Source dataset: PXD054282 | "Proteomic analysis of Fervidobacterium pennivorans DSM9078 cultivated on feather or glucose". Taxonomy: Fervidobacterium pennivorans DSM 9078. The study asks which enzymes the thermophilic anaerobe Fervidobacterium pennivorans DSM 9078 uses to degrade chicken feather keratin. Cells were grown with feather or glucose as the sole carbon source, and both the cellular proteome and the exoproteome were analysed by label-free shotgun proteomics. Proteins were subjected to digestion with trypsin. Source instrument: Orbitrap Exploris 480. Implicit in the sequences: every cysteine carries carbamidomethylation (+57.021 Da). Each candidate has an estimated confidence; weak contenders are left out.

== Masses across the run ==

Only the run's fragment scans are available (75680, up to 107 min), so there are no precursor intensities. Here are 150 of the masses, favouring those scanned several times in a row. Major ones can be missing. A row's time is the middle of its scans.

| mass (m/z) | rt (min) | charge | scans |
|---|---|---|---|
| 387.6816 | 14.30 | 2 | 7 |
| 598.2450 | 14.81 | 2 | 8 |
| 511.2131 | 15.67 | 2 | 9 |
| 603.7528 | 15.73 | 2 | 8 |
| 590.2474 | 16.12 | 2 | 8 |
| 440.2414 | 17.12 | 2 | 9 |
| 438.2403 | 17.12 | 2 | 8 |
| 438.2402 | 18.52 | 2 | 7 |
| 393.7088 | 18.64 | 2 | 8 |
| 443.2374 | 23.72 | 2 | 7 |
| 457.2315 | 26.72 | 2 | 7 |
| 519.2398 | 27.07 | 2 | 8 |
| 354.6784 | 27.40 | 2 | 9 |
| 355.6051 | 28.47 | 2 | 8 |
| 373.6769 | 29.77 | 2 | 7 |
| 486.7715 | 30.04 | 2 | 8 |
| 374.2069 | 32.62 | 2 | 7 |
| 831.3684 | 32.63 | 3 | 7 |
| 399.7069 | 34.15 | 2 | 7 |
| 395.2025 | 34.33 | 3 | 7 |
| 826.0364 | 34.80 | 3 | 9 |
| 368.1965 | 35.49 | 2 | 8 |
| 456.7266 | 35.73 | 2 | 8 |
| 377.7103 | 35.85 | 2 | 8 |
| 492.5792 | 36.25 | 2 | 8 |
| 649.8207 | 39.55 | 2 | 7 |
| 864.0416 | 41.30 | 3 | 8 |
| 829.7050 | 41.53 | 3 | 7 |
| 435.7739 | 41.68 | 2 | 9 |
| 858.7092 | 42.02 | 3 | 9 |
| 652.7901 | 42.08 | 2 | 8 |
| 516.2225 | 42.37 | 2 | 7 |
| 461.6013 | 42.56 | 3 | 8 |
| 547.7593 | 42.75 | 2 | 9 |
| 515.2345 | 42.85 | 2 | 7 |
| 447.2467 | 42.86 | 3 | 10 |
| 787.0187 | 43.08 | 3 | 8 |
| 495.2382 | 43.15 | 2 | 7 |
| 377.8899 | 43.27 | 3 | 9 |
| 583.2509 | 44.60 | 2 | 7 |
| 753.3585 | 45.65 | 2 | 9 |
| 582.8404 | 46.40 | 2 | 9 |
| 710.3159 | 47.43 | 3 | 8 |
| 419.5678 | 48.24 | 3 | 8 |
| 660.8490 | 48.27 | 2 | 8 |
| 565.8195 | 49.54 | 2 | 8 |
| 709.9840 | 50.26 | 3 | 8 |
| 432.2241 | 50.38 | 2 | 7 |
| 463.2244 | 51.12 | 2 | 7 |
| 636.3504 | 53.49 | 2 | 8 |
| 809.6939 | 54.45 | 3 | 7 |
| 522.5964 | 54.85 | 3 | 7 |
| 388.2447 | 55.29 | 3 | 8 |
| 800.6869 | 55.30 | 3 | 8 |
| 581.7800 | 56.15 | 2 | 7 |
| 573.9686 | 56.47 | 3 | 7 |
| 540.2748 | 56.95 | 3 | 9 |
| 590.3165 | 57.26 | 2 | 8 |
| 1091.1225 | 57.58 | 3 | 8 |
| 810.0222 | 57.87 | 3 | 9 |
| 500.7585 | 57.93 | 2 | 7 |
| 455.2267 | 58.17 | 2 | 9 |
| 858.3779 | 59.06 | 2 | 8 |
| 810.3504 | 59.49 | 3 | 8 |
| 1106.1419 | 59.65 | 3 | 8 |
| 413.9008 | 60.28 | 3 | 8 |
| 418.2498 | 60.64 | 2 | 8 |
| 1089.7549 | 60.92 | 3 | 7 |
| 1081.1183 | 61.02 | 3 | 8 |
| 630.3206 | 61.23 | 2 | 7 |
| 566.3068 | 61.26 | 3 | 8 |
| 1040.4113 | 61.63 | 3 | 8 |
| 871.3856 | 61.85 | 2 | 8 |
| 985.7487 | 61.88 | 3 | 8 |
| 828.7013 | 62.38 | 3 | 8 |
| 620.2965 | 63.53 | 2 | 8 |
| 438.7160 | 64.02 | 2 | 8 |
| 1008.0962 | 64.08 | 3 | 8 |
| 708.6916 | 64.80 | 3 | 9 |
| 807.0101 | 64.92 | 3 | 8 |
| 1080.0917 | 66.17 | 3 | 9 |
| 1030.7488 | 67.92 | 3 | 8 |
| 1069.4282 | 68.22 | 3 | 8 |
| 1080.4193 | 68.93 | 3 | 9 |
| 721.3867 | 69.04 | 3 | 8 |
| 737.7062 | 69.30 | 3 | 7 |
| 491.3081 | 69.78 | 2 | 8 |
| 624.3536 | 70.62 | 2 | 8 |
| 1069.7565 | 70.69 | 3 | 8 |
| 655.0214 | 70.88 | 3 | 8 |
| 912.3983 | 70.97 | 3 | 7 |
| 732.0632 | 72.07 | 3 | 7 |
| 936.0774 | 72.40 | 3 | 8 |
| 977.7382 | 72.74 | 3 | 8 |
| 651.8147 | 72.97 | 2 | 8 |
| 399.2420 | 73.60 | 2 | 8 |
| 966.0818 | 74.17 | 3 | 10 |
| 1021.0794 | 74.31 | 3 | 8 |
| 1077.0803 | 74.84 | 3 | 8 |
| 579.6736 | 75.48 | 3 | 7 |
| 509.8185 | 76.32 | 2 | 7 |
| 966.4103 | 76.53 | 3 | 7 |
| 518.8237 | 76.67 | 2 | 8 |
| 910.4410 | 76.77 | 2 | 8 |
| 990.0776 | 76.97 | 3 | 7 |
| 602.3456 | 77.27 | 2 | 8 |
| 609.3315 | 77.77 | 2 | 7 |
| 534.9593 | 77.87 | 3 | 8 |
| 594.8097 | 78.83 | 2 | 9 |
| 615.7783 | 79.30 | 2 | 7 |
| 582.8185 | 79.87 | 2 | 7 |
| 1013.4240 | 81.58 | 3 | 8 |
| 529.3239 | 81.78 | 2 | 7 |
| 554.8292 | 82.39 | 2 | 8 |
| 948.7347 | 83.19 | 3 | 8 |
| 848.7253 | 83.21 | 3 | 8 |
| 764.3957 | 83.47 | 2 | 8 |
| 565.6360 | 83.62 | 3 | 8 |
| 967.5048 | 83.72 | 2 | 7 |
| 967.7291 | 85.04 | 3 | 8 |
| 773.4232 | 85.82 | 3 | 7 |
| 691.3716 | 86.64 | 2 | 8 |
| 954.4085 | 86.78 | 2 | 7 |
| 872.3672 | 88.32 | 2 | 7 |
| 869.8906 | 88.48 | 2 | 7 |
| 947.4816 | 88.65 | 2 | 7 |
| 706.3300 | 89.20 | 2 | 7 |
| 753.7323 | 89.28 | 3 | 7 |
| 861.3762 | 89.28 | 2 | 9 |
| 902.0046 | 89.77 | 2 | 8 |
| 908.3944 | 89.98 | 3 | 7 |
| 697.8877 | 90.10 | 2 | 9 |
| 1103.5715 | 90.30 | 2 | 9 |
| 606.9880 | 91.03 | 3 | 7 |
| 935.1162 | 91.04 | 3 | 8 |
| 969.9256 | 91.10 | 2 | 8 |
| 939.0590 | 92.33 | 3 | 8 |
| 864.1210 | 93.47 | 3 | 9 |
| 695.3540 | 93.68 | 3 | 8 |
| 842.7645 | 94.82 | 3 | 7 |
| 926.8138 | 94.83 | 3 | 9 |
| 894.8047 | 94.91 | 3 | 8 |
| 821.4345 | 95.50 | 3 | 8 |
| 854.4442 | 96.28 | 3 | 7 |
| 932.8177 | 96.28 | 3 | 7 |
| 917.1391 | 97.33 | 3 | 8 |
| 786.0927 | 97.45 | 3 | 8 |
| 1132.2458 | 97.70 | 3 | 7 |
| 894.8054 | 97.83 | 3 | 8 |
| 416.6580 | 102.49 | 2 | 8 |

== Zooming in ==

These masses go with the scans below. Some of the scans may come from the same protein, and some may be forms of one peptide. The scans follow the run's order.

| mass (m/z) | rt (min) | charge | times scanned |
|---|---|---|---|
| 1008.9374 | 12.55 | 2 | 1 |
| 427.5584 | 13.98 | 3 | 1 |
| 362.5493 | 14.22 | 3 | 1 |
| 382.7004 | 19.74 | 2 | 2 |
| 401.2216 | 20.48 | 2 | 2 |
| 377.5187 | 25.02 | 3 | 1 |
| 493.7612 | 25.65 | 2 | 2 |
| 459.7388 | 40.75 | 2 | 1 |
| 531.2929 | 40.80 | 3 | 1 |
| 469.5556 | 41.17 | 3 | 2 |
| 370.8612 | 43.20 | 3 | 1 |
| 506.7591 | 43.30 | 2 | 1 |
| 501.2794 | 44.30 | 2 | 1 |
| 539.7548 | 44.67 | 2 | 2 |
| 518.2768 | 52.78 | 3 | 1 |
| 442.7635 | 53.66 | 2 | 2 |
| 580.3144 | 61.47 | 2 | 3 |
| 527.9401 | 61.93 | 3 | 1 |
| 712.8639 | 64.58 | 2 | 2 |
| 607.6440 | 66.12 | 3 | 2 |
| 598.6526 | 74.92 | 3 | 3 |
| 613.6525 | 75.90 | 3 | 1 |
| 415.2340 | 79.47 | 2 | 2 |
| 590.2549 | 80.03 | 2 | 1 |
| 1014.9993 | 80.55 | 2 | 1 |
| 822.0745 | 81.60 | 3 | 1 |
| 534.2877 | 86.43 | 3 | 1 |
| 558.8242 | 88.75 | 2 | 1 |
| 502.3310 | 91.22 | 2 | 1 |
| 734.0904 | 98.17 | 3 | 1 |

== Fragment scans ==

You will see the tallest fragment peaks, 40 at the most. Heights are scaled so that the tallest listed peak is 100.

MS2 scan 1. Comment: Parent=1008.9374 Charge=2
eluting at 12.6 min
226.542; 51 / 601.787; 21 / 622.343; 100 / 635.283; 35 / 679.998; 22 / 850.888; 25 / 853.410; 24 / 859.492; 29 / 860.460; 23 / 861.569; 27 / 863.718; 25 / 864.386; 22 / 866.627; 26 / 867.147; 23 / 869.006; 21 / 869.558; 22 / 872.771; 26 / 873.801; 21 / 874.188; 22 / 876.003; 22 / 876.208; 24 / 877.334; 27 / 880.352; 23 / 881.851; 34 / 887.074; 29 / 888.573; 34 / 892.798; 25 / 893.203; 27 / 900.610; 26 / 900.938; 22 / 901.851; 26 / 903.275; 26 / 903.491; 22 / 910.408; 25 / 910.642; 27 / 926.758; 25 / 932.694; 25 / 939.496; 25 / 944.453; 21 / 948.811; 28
First choice: none found

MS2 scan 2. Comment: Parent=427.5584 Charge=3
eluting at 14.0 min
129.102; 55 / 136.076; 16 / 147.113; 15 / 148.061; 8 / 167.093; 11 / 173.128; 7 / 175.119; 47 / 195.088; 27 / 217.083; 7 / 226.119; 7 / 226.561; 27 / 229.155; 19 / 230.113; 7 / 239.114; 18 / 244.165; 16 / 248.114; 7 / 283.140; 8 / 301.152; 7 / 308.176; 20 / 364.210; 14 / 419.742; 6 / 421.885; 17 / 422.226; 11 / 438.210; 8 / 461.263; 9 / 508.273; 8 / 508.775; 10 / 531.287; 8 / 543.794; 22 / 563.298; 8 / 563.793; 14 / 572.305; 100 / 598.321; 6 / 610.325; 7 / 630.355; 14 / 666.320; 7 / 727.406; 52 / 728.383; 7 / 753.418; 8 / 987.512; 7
First choice: HGATAVEHFRR (confident)
Interpreted peaks:
a2	167.093
y1	175.119
b2	195.088
int. GAT	230.113
b3-H2O	248.114
int. GATA	301.152
y4²⁺	308.176
precursor-NH3³⁺	421.885
b5	438.210
y3-NH3	461.263
y8²⁺	508.273
y8²⁺ isotope	508.775
y9²⁺	543.794
y10-H2O²⁺	563.298
y10-NH3²⁺	563.793
y10²⁺	572.305
y4-NH3	598.321
b7	666.320

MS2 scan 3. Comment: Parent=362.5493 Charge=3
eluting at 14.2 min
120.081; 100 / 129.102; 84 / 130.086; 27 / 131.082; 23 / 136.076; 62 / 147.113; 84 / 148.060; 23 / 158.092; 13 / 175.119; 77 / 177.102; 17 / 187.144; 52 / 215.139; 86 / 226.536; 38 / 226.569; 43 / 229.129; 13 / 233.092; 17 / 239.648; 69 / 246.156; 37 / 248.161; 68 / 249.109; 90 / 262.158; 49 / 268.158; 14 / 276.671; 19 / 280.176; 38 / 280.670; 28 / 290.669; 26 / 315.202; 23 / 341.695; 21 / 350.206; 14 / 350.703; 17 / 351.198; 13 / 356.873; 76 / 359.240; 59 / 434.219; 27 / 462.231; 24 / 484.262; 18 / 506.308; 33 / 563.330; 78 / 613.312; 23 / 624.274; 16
First choice: KRTHGFLAR (confident)
Interpreted peaks:
imm. F	120.081
y1-NH3	158.092
y1	175.119
y2-NH3	229.129
y2	246.156
b4²⁺	262.158
b5²⁺	290.669
precursor-NH3³⁺	356.873
y3	359.240
y4	506.308
y5	563.330

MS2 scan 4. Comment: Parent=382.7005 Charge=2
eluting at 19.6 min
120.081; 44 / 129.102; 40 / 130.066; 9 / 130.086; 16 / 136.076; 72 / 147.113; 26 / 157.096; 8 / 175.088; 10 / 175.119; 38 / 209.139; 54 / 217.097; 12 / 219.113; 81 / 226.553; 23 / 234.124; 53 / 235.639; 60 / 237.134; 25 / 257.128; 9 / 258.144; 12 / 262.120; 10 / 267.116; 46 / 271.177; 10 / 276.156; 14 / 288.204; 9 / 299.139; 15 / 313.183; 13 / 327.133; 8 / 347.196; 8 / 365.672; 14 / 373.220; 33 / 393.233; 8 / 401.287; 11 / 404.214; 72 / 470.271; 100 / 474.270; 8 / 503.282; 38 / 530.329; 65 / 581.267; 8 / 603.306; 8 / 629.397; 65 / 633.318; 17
First choice: NFVGAEK (confident)
Interpreted peaks:
imm. F	120.081
y1-H2O	129.102
y1-NH3	130.086
y1	147.113
a2	234.124
y2-H2O	258.144
b2	262.120
y2	276.156
y3	347.196
y4	404.214
y5	503.282
y6-NH3	633.318

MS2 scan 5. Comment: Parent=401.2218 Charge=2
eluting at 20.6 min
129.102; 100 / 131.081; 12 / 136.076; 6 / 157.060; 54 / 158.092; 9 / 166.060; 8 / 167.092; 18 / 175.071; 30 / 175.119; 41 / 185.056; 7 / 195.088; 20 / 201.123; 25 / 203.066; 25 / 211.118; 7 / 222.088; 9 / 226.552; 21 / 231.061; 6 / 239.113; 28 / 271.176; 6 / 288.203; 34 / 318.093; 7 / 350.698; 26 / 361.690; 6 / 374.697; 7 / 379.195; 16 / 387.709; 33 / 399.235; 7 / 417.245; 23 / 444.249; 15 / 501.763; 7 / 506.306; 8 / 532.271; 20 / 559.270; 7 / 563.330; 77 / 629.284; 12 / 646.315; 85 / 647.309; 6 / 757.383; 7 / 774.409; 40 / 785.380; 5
Relative to scan 3, this peptide measures about 284.20 Da lighter. Recurring here: that scan's y1, y4 and y5.
First choice: THGFLAR (probable)
Interpreted peaks:
y1-NH3	158.092
y1	175.119
a2	211.118
b2	239.113
y6²⁺	350.698
y4	506.306
y5	563.330

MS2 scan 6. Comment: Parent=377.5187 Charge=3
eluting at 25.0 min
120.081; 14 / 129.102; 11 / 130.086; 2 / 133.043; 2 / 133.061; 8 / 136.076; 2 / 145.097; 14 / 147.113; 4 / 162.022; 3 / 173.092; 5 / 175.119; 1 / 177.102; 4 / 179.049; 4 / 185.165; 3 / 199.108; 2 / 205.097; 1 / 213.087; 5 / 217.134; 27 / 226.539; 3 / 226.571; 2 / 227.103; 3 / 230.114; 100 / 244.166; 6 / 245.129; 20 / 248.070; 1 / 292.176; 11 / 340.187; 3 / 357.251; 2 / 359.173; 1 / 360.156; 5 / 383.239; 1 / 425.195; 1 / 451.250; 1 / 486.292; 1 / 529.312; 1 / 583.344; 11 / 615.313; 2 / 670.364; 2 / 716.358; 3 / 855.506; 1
First choice: GGVSCTWHVK (possible)
Interpreted peaks:
y1-H2O	129.102
y1-NH3	130.086
imm. C(cam)	133.043
y1	147.113
y3	383.239
y5	670.364

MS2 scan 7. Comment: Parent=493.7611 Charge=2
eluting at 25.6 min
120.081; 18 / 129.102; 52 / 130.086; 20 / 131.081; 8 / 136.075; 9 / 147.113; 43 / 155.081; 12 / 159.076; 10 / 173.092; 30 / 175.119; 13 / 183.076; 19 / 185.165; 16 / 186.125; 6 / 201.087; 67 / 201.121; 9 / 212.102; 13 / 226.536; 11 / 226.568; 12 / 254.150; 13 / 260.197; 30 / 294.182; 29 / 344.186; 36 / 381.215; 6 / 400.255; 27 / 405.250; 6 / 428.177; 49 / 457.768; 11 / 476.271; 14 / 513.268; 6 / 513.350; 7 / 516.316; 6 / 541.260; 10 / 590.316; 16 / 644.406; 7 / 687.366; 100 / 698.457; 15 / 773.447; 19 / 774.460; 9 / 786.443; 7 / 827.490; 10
First choice: EAVPNTDIK (confident)
Interpreted peaks:
y1-H2O	129.102
y1-NH3	130.086
y1	147.113
a2	173.092
b2-H2O	183.076
b2	201.087
int. PN	212.102
y2	260.197
y6²⁺	344.186
int. PNTD	428.177
y4	476.271
int. PNTDI	541.260
y5	590.316
y6	687.366

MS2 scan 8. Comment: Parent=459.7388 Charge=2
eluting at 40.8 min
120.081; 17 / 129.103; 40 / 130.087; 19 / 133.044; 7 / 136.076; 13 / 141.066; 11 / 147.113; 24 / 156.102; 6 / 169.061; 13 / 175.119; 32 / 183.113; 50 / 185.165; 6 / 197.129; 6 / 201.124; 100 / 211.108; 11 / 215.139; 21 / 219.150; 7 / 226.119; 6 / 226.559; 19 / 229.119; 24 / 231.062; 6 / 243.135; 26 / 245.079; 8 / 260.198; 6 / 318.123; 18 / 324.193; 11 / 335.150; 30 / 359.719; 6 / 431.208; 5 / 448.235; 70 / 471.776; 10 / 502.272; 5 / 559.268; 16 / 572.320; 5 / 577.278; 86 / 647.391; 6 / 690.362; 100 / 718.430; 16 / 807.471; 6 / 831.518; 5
First choice: EVLEICR (confident)
Interpreted peaks:
imm. C(cam)	133.044
y1	175.119
a2	201.124
b2-H2O	211.108
int. LE-CO	215.139
b2	229.119
int. LE	243.135
y2-NH3	318.123
b3-H2O	324.193
y2	335.150
y3-NH3	431.208
y3	448.235
y4-H2O	559.268
y4	577.278
y5	690.362

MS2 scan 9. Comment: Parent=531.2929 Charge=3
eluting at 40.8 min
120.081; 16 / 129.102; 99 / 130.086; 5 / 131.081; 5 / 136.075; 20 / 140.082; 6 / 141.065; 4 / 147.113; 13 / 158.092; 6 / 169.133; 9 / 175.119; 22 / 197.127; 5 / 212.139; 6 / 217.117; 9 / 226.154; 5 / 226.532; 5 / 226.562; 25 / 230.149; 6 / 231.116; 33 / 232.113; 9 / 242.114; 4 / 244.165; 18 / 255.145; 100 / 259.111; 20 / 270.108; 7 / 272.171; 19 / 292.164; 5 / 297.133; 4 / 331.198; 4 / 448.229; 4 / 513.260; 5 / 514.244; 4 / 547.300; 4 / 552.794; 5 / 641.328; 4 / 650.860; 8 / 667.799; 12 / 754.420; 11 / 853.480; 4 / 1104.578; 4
First choice: YKPVNHVLFYSPK (confident)
Interpreted peaks:
imm. F	120.081
y1-H2O	129.102
y1-NH3	130.086
imm. Y	136.075
y1	147.113
y2-H2O	226.154
y2	244.165
b2	292.164
y3	331.198
int. PVNH	448.229
int. PVNHV	547.300
y9²⁺	552.794
y5	641.328
y11²⁺	650.860
y6	754.420
y7	853.480
y9	1104.578

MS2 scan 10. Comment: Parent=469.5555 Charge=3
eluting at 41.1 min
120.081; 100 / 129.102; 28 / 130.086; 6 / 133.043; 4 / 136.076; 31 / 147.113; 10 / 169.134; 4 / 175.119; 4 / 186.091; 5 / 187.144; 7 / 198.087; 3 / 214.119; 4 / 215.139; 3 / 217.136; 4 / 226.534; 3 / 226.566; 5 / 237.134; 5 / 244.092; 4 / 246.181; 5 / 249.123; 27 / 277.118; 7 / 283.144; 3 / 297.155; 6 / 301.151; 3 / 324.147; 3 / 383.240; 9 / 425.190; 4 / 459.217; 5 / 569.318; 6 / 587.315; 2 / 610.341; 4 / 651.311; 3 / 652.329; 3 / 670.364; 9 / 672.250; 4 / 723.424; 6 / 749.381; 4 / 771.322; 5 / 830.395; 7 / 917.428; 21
First choice: FEGGVSCTWHVK (confident)
Interpreted peaks:
imm. F	120.081
y1-H2O	129.102
y1-NH3	130.086
imm. C(cam)	133.043
y1	147.113
int. GGV	214.119
int. HV	237.134
int. EGG	244.092
y2	246.181
a2	249.123
b2	277.118
int. GGVS	301.151
int. WH	324.147
y3	383.240
int. TWH	425.190
y7²⁺	459.217
y4	569.318
y5	670.364
y6	830.395
y7	917.428

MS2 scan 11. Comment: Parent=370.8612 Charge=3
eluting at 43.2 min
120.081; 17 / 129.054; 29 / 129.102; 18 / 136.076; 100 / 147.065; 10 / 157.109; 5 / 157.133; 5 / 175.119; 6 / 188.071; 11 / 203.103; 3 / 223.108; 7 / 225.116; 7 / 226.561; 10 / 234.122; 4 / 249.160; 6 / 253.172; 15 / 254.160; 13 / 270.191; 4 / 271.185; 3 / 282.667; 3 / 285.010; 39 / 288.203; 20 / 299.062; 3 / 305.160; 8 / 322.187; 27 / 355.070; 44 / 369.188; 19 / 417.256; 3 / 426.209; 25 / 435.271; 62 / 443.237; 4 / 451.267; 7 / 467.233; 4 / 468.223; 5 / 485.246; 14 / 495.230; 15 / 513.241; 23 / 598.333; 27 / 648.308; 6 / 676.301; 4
First choice: RPDGSYIRF (confident)
Interpreted peaks:
imm. F	120.081
imm. Y	136.076
b2	254.160
int. IR	270.191
y2-NH3	305.160
y2	322.187
b3	369.188
b4	426.209
y3	435.271
a5	485.246
b5-H2O	495.230
b5	513.241
y4	598.333
a6	648.308
b6	676.301

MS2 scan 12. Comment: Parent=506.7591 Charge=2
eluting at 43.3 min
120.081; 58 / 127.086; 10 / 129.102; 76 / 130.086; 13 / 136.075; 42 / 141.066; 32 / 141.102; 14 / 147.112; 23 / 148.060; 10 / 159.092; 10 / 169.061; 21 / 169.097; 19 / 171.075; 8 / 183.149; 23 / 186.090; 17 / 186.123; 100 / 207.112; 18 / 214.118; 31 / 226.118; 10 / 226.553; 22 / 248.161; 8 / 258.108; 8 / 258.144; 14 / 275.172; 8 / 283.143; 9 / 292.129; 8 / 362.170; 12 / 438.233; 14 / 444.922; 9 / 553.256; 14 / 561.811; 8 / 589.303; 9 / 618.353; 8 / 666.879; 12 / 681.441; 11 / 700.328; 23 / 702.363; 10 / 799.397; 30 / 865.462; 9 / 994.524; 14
First choice: NVVFDYQK (confident)
Interpreted peaks:
imm. F	120.081
y1-H2O	129.102
y1-NH3	130.086
imm. Y	136.075
y1	147.112
a2	186.123
b2	214.118
y2-NH3	258.144
y2	275.172
int. YQ	292.129
int. VFD	362.170
y3	438.233
y4	553.256
y5	700.328
y6	799.397

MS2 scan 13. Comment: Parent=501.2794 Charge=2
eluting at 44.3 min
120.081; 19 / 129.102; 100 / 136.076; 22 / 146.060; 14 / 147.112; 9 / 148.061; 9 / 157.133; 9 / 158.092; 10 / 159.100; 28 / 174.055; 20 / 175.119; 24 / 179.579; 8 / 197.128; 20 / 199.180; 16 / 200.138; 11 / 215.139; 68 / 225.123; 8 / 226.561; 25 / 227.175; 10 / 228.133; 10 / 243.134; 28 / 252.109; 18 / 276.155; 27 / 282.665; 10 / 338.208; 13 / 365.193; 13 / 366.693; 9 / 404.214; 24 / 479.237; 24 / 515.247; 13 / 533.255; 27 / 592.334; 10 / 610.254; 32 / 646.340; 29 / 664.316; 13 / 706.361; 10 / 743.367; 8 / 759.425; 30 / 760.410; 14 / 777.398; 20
First choice: ELIEELQK (possible)
Interpreted peaks:
y1-H2O	129.102
y1	147.112
a2	215.139
b2-H2O	225.123
b2	243.134
b3-H2O	338.208
y5	646.340
y6	759.425

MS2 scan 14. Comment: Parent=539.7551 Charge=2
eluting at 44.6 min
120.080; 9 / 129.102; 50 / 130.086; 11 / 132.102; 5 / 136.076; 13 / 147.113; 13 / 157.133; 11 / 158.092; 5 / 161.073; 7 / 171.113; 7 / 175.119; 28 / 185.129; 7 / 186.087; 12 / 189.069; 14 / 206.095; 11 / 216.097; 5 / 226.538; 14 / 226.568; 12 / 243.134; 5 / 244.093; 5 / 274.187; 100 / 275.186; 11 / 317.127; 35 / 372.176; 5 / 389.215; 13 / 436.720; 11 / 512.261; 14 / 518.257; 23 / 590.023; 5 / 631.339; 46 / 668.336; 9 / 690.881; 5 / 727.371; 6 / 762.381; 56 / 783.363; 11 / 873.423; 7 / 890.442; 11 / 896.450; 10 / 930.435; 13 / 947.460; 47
First choice: not identified

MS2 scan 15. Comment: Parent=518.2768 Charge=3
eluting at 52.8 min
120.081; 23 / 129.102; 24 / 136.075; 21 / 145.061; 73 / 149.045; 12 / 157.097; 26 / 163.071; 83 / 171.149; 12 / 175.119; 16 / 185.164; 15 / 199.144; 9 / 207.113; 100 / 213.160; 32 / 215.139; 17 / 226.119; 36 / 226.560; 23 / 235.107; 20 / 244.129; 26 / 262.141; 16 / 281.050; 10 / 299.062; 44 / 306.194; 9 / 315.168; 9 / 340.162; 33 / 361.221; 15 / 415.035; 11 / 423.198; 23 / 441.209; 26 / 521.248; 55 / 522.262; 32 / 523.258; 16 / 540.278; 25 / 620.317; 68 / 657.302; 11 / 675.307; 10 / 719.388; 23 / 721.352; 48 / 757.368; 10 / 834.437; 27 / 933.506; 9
First choice: KYGTVGDIVVCSVR (probable)
Interpreted peaks:
imm. Y	136.075
y1	175.119
int. GTVG	315.168
y3	361.221
y4	521.248
y5	620.317
y6	719.388
b7	721.352
b8	834.437
b9	933.506

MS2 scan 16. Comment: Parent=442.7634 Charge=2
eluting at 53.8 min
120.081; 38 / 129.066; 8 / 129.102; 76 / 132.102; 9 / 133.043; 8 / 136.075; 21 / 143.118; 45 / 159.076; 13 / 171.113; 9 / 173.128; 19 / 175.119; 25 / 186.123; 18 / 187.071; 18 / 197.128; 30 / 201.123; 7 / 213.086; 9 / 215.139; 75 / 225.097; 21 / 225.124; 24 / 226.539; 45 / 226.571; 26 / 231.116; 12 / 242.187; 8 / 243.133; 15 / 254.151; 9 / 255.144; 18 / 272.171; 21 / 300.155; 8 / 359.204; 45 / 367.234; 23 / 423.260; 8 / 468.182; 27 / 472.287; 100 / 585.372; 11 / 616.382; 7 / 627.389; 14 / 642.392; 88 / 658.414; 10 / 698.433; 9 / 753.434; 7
First choice: ELGILSPR (confident)
Interpreted peaks:
int. LG-CO	143.118
int. LG	171.113
int. LS-CO	173.128
y1	175.119
int. LS	201.123
a2	215.139
b2-H2O	225.124
b2	243.133
y2-NH3	255.144
y2	272.171
b3	300.155
y3	359.204
y4	472.287
y5	585.372
y6	642.392

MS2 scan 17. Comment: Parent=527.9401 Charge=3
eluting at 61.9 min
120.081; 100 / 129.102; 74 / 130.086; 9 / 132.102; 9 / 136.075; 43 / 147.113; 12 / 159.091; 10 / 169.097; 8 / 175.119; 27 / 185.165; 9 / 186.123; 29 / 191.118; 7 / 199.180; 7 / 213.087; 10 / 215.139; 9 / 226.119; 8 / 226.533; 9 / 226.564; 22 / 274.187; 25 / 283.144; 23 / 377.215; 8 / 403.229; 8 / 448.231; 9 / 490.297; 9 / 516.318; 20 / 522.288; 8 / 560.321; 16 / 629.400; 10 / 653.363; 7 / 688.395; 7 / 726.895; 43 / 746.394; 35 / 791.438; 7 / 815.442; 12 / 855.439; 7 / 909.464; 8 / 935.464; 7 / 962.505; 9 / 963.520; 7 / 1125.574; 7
First choice: NVDKYFGDFHVLK (probable)
Interpreted peaks:
imm. F	120.081
y1-H2O	129.102
y1-NH3	130.086
imm. Y	136.075
y1	147.113
a2	186.123
y7	815.442
y8	962.505
y9	1125.574

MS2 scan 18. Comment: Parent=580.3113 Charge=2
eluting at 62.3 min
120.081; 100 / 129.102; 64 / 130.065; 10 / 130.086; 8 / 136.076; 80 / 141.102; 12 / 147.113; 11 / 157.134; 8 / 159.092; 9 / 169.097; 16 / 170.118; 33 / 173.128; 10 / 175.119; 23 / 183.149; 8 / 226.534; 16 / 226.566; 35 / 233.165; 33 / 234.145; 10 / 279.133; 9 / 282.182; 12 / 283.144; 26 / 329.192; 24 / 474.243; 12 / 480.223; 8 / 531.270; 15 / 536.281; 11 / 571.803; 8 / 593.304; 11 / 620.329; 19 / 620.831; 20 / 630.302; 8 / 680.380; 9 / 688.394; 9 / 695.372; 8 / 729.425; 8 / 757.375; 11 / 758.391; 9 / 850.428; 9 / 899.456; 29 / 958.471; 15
First choice: FLGFAFKDSK (confident)
Interpreted peaks:
imm. F	120.081
y1-H2O	129.102
y1-NH3	130.086
y1	147.113
a2	233.165
y2	234.145
b5	536.281
precursor-NH3²⁺	571.803
y6	695.372
y8	899.456

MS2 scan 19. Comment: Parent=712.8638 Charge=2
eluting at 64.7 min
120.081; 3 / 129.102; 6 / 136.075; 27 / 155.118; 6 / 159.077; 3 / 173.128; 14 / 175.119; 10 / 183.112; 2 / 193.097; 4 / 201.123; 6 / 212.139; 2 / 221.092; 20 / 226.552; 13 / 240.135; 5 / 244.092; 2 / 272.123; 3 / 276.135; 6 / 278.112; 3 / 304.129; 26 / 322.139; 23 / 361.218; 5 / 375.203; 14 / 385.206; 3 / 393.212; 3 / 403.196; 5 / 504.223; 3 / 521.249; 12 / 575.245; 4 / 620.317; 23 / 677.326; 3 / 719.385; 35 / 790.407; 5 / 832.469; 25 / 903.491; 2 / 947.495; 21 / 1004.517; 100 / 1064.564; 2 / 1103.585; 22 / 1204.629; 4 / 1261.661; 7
Relative to scan 15, this peptide measures about 128.10 Da lighter. Recurring here: that scan's y1, y3, y4, y5 and y6.
First choice: YGTVGDIVVCSVR (confident)
Interpreted peaks:
imm. Y	136.075
int. GT	159.077
int. TV-CO	173.128
y1	175.119
int. TV-H2O	183.112
a2	193.097
int. TV	201.123
b2	221.092
int. VGD	272.123
b3-H2O	304.129
b3	322.139
y3	361.218
int. VGDI	385.206
b4-H2O	403.196
y4-NH3	504.223
y4	521.249
b6-H2O	575.245
y5	620.317
y6	719.385
y7	832.469
y8	947.495
y9	1004.517
y10	1103.585
y11	1204.629
y12	1261.661

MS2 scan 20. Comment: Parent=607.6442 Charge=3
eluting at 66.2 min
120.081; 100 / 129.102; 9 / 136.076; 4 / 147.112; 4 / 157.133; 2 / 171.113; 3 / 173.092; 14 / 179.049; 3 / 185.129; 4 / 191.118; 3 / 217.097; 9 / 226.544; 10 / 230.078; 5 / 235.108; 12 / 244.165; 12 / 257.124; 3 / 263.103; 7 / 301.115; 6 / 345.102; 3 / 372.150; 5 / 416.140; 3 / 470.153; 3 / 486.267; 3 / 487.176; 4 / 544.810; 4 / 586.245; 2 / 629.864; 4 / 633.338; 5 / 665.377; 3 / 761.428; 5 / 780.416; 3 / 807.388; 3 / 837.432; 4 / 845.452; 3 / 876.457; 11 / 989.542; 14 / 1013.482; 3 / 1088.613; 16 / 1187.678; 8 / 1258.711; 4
First choice: FDDNAAVVLDKFNQPK (confident)
Interpreted peaks:
imm. F	120.081
y1-H2O	129.102
y1	147.112
int. AV	171.113
int. DN	230.078
a2	235.108
y2	244.165
int. NAA	257.124
b2	263.103
int. DNA	301.115
int. DDN	345.102
int. DNAA	372.150
int. DDNA	416.140
y4	486.267
y9²⁺	544.810
y11²⁺	629.864
y5	633.338
y12²⁺	665.377
y6	761.428
y15²⁺	837.432
y7	876.457
y8	989.542
y9	1088.613
y10	1187.678
y11	1258.711

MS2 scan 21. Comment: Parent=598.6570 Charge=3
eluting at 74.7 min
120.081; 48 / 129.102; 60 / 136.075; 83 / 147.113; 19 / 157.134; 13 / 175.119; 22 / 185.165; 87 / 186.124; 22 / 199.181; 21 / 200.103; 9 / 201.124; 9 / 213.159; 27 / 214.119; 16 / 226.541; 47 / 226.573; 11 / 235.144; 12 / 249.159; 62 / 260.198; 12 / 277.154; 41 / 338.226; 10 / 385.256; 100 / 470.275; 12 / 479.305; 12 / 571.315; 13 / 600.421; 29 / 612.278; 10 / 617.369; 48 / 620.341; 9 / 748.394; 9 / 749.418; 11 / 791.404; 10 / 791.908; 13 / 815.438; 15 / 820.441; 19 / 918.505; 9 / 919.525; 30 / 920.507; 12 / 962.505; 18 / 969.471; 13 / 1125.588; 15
Compared with scan 17, the neutral mass is about 212.15 Da heavier. The peaks in common include scan 17's y1, y7, y8 and y9.
First choice: IVNVDKYFGDFHVLK (probable)
Interpreted peaks:
imm. F	120.081
y1-H2O	129.102
imm. Y	136.075
y1	147.113
a2	185.165
b2	213.159
y2	260.198
y4-NH3	479.305
y13²⁺	791.404
y13²⁺ isotope	791.908
y7	815.438
y8	962.505
y9	1125.588

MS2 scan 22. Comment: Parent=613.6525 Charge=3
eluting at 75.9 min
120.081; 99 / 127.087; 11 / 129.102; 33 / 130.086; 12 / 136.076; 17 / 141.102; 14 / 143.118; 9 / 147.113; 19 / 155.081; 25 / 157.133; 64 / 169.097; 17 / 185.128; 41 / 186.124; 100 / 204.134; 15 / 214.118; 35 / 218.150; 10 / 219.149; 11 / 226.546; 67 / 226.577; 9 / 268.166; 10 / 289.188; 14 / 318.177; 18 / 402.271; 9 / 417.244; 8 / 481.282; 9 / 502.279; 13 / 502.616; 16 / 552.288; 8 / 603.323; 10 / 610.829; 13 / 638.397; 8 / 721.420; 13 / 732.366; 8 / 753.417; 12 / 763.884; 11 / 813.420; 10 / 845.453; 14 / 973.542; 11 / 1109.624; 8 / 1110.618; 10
First choice: NVVFDYQKLEWVNGK (confident)
Interpreted peaks:
imm. F	120.081
y1-H2O	129.102
y1-NH3	130.086
imm. Y	136.076
y1	147.113
a2	186.124
y2	204.134
b2	214.118
y3	318.177
y4	417.244
y5	603.323
y6	732.366
y12²⁺	763.884
y13²⁺	813.420
y7	845.453
y8	973.542

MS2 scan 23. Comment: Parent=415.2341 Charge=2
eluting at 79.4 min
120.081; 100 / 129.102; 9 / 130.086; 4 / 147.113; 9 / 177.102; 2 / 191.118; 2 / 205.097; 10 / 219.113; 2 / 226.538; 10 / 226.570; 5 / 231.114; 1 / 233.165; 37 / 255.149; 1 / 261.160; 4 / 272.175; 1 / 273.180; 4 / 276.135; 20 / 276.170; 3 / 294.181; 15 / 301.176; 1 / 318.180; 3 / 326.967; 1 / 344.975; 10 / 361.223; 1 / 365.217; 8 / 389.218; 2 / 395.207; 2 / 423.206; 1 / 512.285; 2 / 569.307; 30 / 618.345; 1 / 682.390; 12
Compared with scan 18, this peptide measures about 330.15 Da lighter. The peaks in common include that scan's y1. Moved by the same mass: scan 18's y6 to 365.217 (y3 here), y8 to 569.307 (y5 here).
First choice: FLGFAFK (confident)
Interpreted peaks:
imm. F	120.081
y1-H2O	129.102
y1-NH3	130.086
y1	147.113
int. GF-CO	177.102
int. FA-CO	191.118
int. GF	205.097
int. FA	219.113
a2	233.165
b2	261.160
int. GFA	276.135
y2-H2O	276.170
y2	294.181
b3	318.180
y3	365.217
int. LGFA	389.218
y4	512.285
y5	569.307
y6	682.390

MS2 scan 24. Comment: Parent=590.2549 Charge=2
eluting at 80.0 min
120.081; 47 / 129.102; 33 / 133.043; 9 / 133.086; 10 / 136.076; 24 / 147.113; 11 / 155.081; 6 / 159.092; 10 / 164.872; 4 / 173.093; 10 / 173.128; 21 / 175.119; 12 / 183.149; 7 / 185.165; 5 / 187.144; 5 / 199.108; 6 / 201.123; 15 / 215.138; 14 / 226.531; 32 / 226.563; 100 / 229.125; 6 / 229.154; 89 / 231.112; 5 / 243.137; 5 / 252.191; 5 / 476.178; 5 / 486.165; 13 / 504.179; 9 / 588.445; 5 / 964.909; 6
First choice: no peptide assigned

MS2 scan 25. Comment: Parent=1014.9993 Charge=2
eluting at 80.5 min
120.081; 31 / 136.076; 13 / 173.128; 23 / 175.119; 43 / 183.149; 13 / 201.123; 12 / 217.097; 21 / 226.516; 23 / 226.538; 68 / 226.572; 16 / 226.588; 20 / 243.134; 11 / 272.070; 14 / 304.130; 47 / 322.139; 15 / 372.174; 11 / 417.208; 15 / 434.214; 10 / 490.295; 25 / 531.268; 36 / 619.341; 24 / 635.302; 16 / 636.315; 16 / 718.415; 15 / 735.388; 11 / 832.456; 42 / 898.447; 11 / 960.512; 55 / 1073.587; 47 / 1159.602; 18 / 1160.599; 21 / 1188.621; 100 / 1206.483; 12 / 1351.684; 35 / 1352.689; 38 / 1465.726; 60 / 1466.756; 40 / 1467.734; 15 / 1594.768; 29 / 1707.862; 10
First choice: FSSLENYDIQNVETTLR (confident)
Interpreted peaks:
imm. F	120.081
imm. Y	136.076
int. SL-CO	173.128
y1	175.119
int. SL	201.123
b2-H2O	217.097
int. LE	243.134
b3-H2O	304.130
b3	322.139
b4-H2O	417.208
y4	490.295
y5	619.341
y6	718.415
y7	832.456
y8	960.512
y9	1073.587
y10	1188.621
y11	1351.684
y11 isotope	1352.689
y12	1465.726
y13	1594.768
y14	1707.862

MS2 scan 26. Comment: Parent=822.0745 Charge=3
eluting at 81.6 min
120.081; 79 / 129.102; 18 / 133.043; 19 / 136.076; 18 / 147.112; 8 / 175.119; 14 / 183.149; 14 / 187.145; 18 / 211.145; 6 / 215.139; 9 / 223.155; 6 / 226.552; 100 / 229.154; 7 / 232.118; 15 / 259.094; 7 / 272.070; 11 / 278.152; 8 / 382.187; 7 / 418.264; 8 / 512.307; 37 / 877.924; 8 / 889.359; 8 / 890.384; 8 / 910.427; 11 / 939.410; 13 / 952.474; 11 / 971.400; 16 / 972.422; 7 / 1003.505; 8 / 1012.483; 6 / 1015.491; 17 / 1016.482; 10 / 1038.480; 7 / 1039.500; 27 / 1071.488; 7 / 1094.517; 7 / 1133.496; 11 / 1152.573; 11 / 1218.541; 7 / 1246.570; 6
First choice: TISKLDEFCFALSEQNYSIAK (probable)
Interpreted peaks:
imm. F	120.081
y1-H2O	129.102
imm. C(cam)	133.043
imm. Y	136.076
y1	147.112
a2	187.145
b2	215.139
y4	418.264
y8	952.474
y9	1039.500
b9	1094.517
y10	1152.573

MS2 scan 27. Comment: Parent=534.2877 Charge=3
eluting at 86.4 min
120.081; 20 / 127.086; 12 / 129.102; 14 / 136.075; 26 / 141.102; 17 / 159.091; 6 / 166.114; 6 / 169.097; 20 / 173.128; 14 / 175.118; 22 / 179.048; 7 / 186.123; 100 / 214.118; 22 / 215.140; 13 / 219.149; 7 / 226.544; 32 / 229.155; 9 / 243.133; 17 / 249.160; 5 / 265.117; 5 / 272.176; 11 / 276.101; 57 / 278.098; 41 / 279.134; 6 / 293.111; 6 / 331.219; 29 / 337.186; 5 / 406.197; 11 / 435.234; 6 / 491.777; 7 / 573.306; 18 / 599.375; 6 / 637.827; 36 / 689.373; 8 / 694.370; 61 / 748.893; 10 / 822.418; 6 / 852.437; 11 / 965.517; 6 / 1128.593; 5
First choice: NVIEYLYFIDRR (confident)
Interpreted peaks:
imm. F	120.081
imm. Y	136.075
y2²⁺	166.114
y1	175.118
a2	186.123
b2	214.118
int. IE-CO	215.140
int. IE	243.133
int. EY-CO	265.117
int. EY	293.111
y2	331.219
int. IEY	406.197
y6²⁺	435.234
y7²⁺	491.777
y8²⁺	573.306
y9²⁺	637.827
y5-NH3	689.373
y10²⁺	694.370
y6-NH3	852.437
y7-NH3	965.517

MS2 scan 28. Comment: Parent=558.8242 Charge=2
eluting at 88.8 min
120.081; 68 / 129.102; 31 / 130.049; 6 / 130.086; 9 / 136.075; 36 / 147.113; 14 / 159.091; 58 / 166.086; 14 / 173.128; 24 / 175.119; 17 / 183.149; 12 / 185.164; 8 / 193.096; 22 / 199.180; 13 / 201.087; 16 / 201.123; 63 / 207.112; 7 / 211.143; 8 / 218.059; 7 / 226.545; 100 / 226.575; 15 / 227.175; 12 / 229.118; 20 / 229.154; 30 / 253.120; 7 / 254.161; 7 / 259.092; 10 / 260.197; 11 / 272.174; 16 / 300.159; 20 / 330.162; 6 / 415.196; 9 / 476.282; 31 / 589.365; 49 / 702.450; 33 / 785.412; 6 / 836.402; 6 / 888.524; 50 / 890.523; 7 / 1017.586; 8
First choice: VEWLLSLTR (confident)
Interpreted peaks:
imm. W	159.091
y1	175.119
a2	201.123
b2	229.118
b3	415.196
y4	476.282
y5	589.365
y6	702.450
y7	888.524

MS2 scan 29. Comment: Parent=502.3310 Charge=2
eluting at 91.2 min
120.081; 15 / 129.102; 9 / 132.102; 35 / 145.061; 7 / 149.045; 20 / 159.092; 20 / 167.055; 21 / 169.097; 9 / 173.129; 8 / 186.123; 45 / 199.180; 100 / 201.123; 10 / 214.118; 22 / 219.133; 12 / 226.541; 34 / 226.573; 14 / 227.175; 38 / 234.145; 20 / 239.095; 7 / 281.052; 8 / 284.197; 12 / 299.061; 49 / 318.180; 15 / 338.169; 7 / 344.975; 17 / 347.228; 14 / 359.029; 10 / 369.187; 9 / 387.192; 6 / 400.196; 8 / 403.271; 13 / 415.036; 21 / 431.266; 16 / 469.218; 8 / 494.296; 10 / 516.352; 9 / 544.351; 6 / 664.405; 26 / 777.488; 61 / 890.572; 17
First choice: ILLGLFISK (confident)
Interpreted peaks:
imm. F	120.081
y1-H2O	129.102
a2	199.180
b2	227.175
y2	234.145
int. LLG	284.197
int. GLF	318.180
y3	347.228
int. LGLF	431.266
y4	494.296
y6	664.405
y7	777.488
y8	890.572

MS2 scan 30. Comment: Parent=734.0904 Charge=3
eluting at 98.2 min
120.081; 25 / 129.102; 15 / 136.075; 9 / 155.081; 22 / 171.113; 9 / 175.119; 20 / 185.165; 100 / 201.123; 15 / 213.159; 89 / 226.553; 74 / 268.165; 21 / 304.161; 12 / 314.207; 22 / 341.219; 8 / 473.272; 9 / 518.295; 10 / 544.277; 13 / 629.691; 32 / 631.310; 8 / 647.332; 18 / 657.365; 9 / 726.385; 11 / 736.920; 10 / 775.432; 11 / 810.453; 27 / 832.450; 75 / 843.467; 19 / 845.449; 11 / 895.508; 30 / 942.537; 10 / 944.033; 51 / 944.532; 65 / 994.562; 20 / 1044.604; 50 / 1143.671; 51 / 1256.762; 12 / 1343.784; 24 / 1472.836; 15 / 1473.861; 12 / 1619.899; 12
First choice: LVTPGLFESIVVLGKEETIR (confident)
Interpreted peaks:
imm. F	120.081
int. PG	155.081
int. GL	171.113
y1	175.119
a2	185.165
int. VT	201.123
b2	213.159
int. PGL	268.165
b3	314.207
y8²⁺	473.272
y4	518.295
int. PGLFE	544.277
y17³⁺	629.691
int. PGLFES	631.310
y5	647.332
y13²⁺	736.920
y6	775.432
y14²⁺	810.453
y7	832.450
y16²⁺	895.508
y17²⁺	944.033
y17²⁺ isotope	944.532
y18²⁺	994.562
y9	1044.604
y10	1143.671
y11	1256.762
y12	1343.784
y13	1472.836
y14	1619.899

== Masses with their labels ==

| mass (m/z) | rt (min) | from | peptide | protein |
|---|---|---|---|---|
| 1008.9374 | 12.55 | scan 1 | not assigned | - |
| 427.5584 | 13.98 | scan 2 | HGATAVEHFRR | gltX |
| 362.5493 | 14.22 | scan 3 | KRTHGFLAR | rpmH |
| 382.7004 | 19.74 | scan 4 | NFVGAEK | gltX |
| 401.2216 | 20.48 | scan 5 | THGFLAR | rpmH |
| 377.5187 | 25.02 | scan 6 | GGVSCTWHVK (uncertain) | Enzyme of the cupin superfamily (H9UCI1), if the peptide is right |
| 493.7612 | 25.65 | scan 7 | EAVPNTDIK | rplN |
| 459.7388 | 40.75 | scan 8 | EVLEICR | gltX |
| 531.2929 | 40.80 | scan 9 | YKPVNHVLFYSPK | DNA polymerase III, delta subunit (H9UA41) |
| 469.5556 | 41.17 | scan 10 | FEGGVSCTWHVK | Enzyme of the cupin superfamily (H9UCI1) |
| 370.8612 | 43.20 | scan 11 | RPDGSYIRF | rplN |
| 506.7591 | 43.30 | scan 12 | NVVFDYQK | gltX |
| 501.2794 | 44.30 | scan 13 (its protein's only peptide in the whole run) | ELIEELQK (uncertain) | Serine/threonine-protein kinase (A0A7V4NG40), if the peptide is right (rests on one peptide) |
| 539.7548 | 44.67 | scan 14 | not assigned | - |
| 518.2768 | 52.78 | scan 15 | KYGTVGDIVVCSVR | rplN |
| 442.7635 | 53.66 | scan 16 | ELGILSPR | DNA polymerase III, delta subunit (H9UA41) |
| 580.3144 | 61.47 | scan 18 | FLGFAFKDSK | DNA polymerase III, delta subunit (H9UA41) |
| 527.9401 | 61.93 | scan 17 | NVDKYFGDFHVLK | potA |
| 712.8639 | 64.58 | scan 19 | YGTVGDIVVCSVR | rplN |
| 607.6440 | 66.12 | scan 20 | FDDNAAVVLDKFNQPK | rplN |
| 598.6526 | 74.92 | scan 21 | IVNVDKYFGDFHVLK | potA |
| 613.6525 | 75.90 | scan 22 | NVVFDYQKLEWVNGK | gltX |
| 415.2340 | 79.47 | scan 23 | FLGFAFK | DNA polymerase III, delta subunit (H9UA41) |
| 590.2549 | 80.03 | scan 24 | not assigned | - |
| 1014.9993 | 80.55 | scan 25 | FSSLENYDIQNVETTLR | gltX |
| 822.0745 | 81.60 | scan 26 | TISKLDEFCFALSEQNYSIAK | DNA polymerase III, delta subunit (H9UA41) |
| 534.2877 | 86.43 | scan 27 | NVIEYLYFIDRR | DNA polymerase III, delta subunit (H9UA41) |
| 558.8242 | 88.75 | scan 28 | VEWLLSLTR | potA |
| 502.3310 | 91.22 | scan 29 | ILLGLFISK | DNA polymerase III, delta subunit (H9UA41) |
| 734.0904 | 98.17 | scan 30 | LVTPGLFESIVVLGKEETIR | gltX |

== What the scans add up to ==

- Scans 2, 4, 8, 12, 22, 25 and 30: 7 peptides of Glutamate--tRNA ligase (gltX, H9UC47). These scans cover residues 233-243, 285-299, 318-324, 329-335, 383-399 and 424-443 of its 456 residues.
- Scans 3 and 5: 2 peptides of Large ribosomal subunit protein bL34 (rpmH, H9UCT8). These scans cover residues 13-21 of its 44 residues.
- Scans 7, 11, 15, 19 and 20: 5 peptides of Large ribosomal subunit protein uL14 (rplN, H9UD87). These scans cover residues 31-53 and 71-94 of its 122 residues.
- Scans 9, 16, 18, 23, 26, 27 and 29: 7 peptides of DNA polymerase III, delta subunit (Ferpe_0235, H9UA41). These scans cover residues 182-202, 252-259, 263-285, 289-300 and 309-317 of its 338 residues.
- Scans 17, 21 and 28: 3 peptides of Spermidine/putrescine import ATP-binding protein PotA (potA, H9U9X7). These scans cover residues 8-22 and 116-124 of its 371 residues.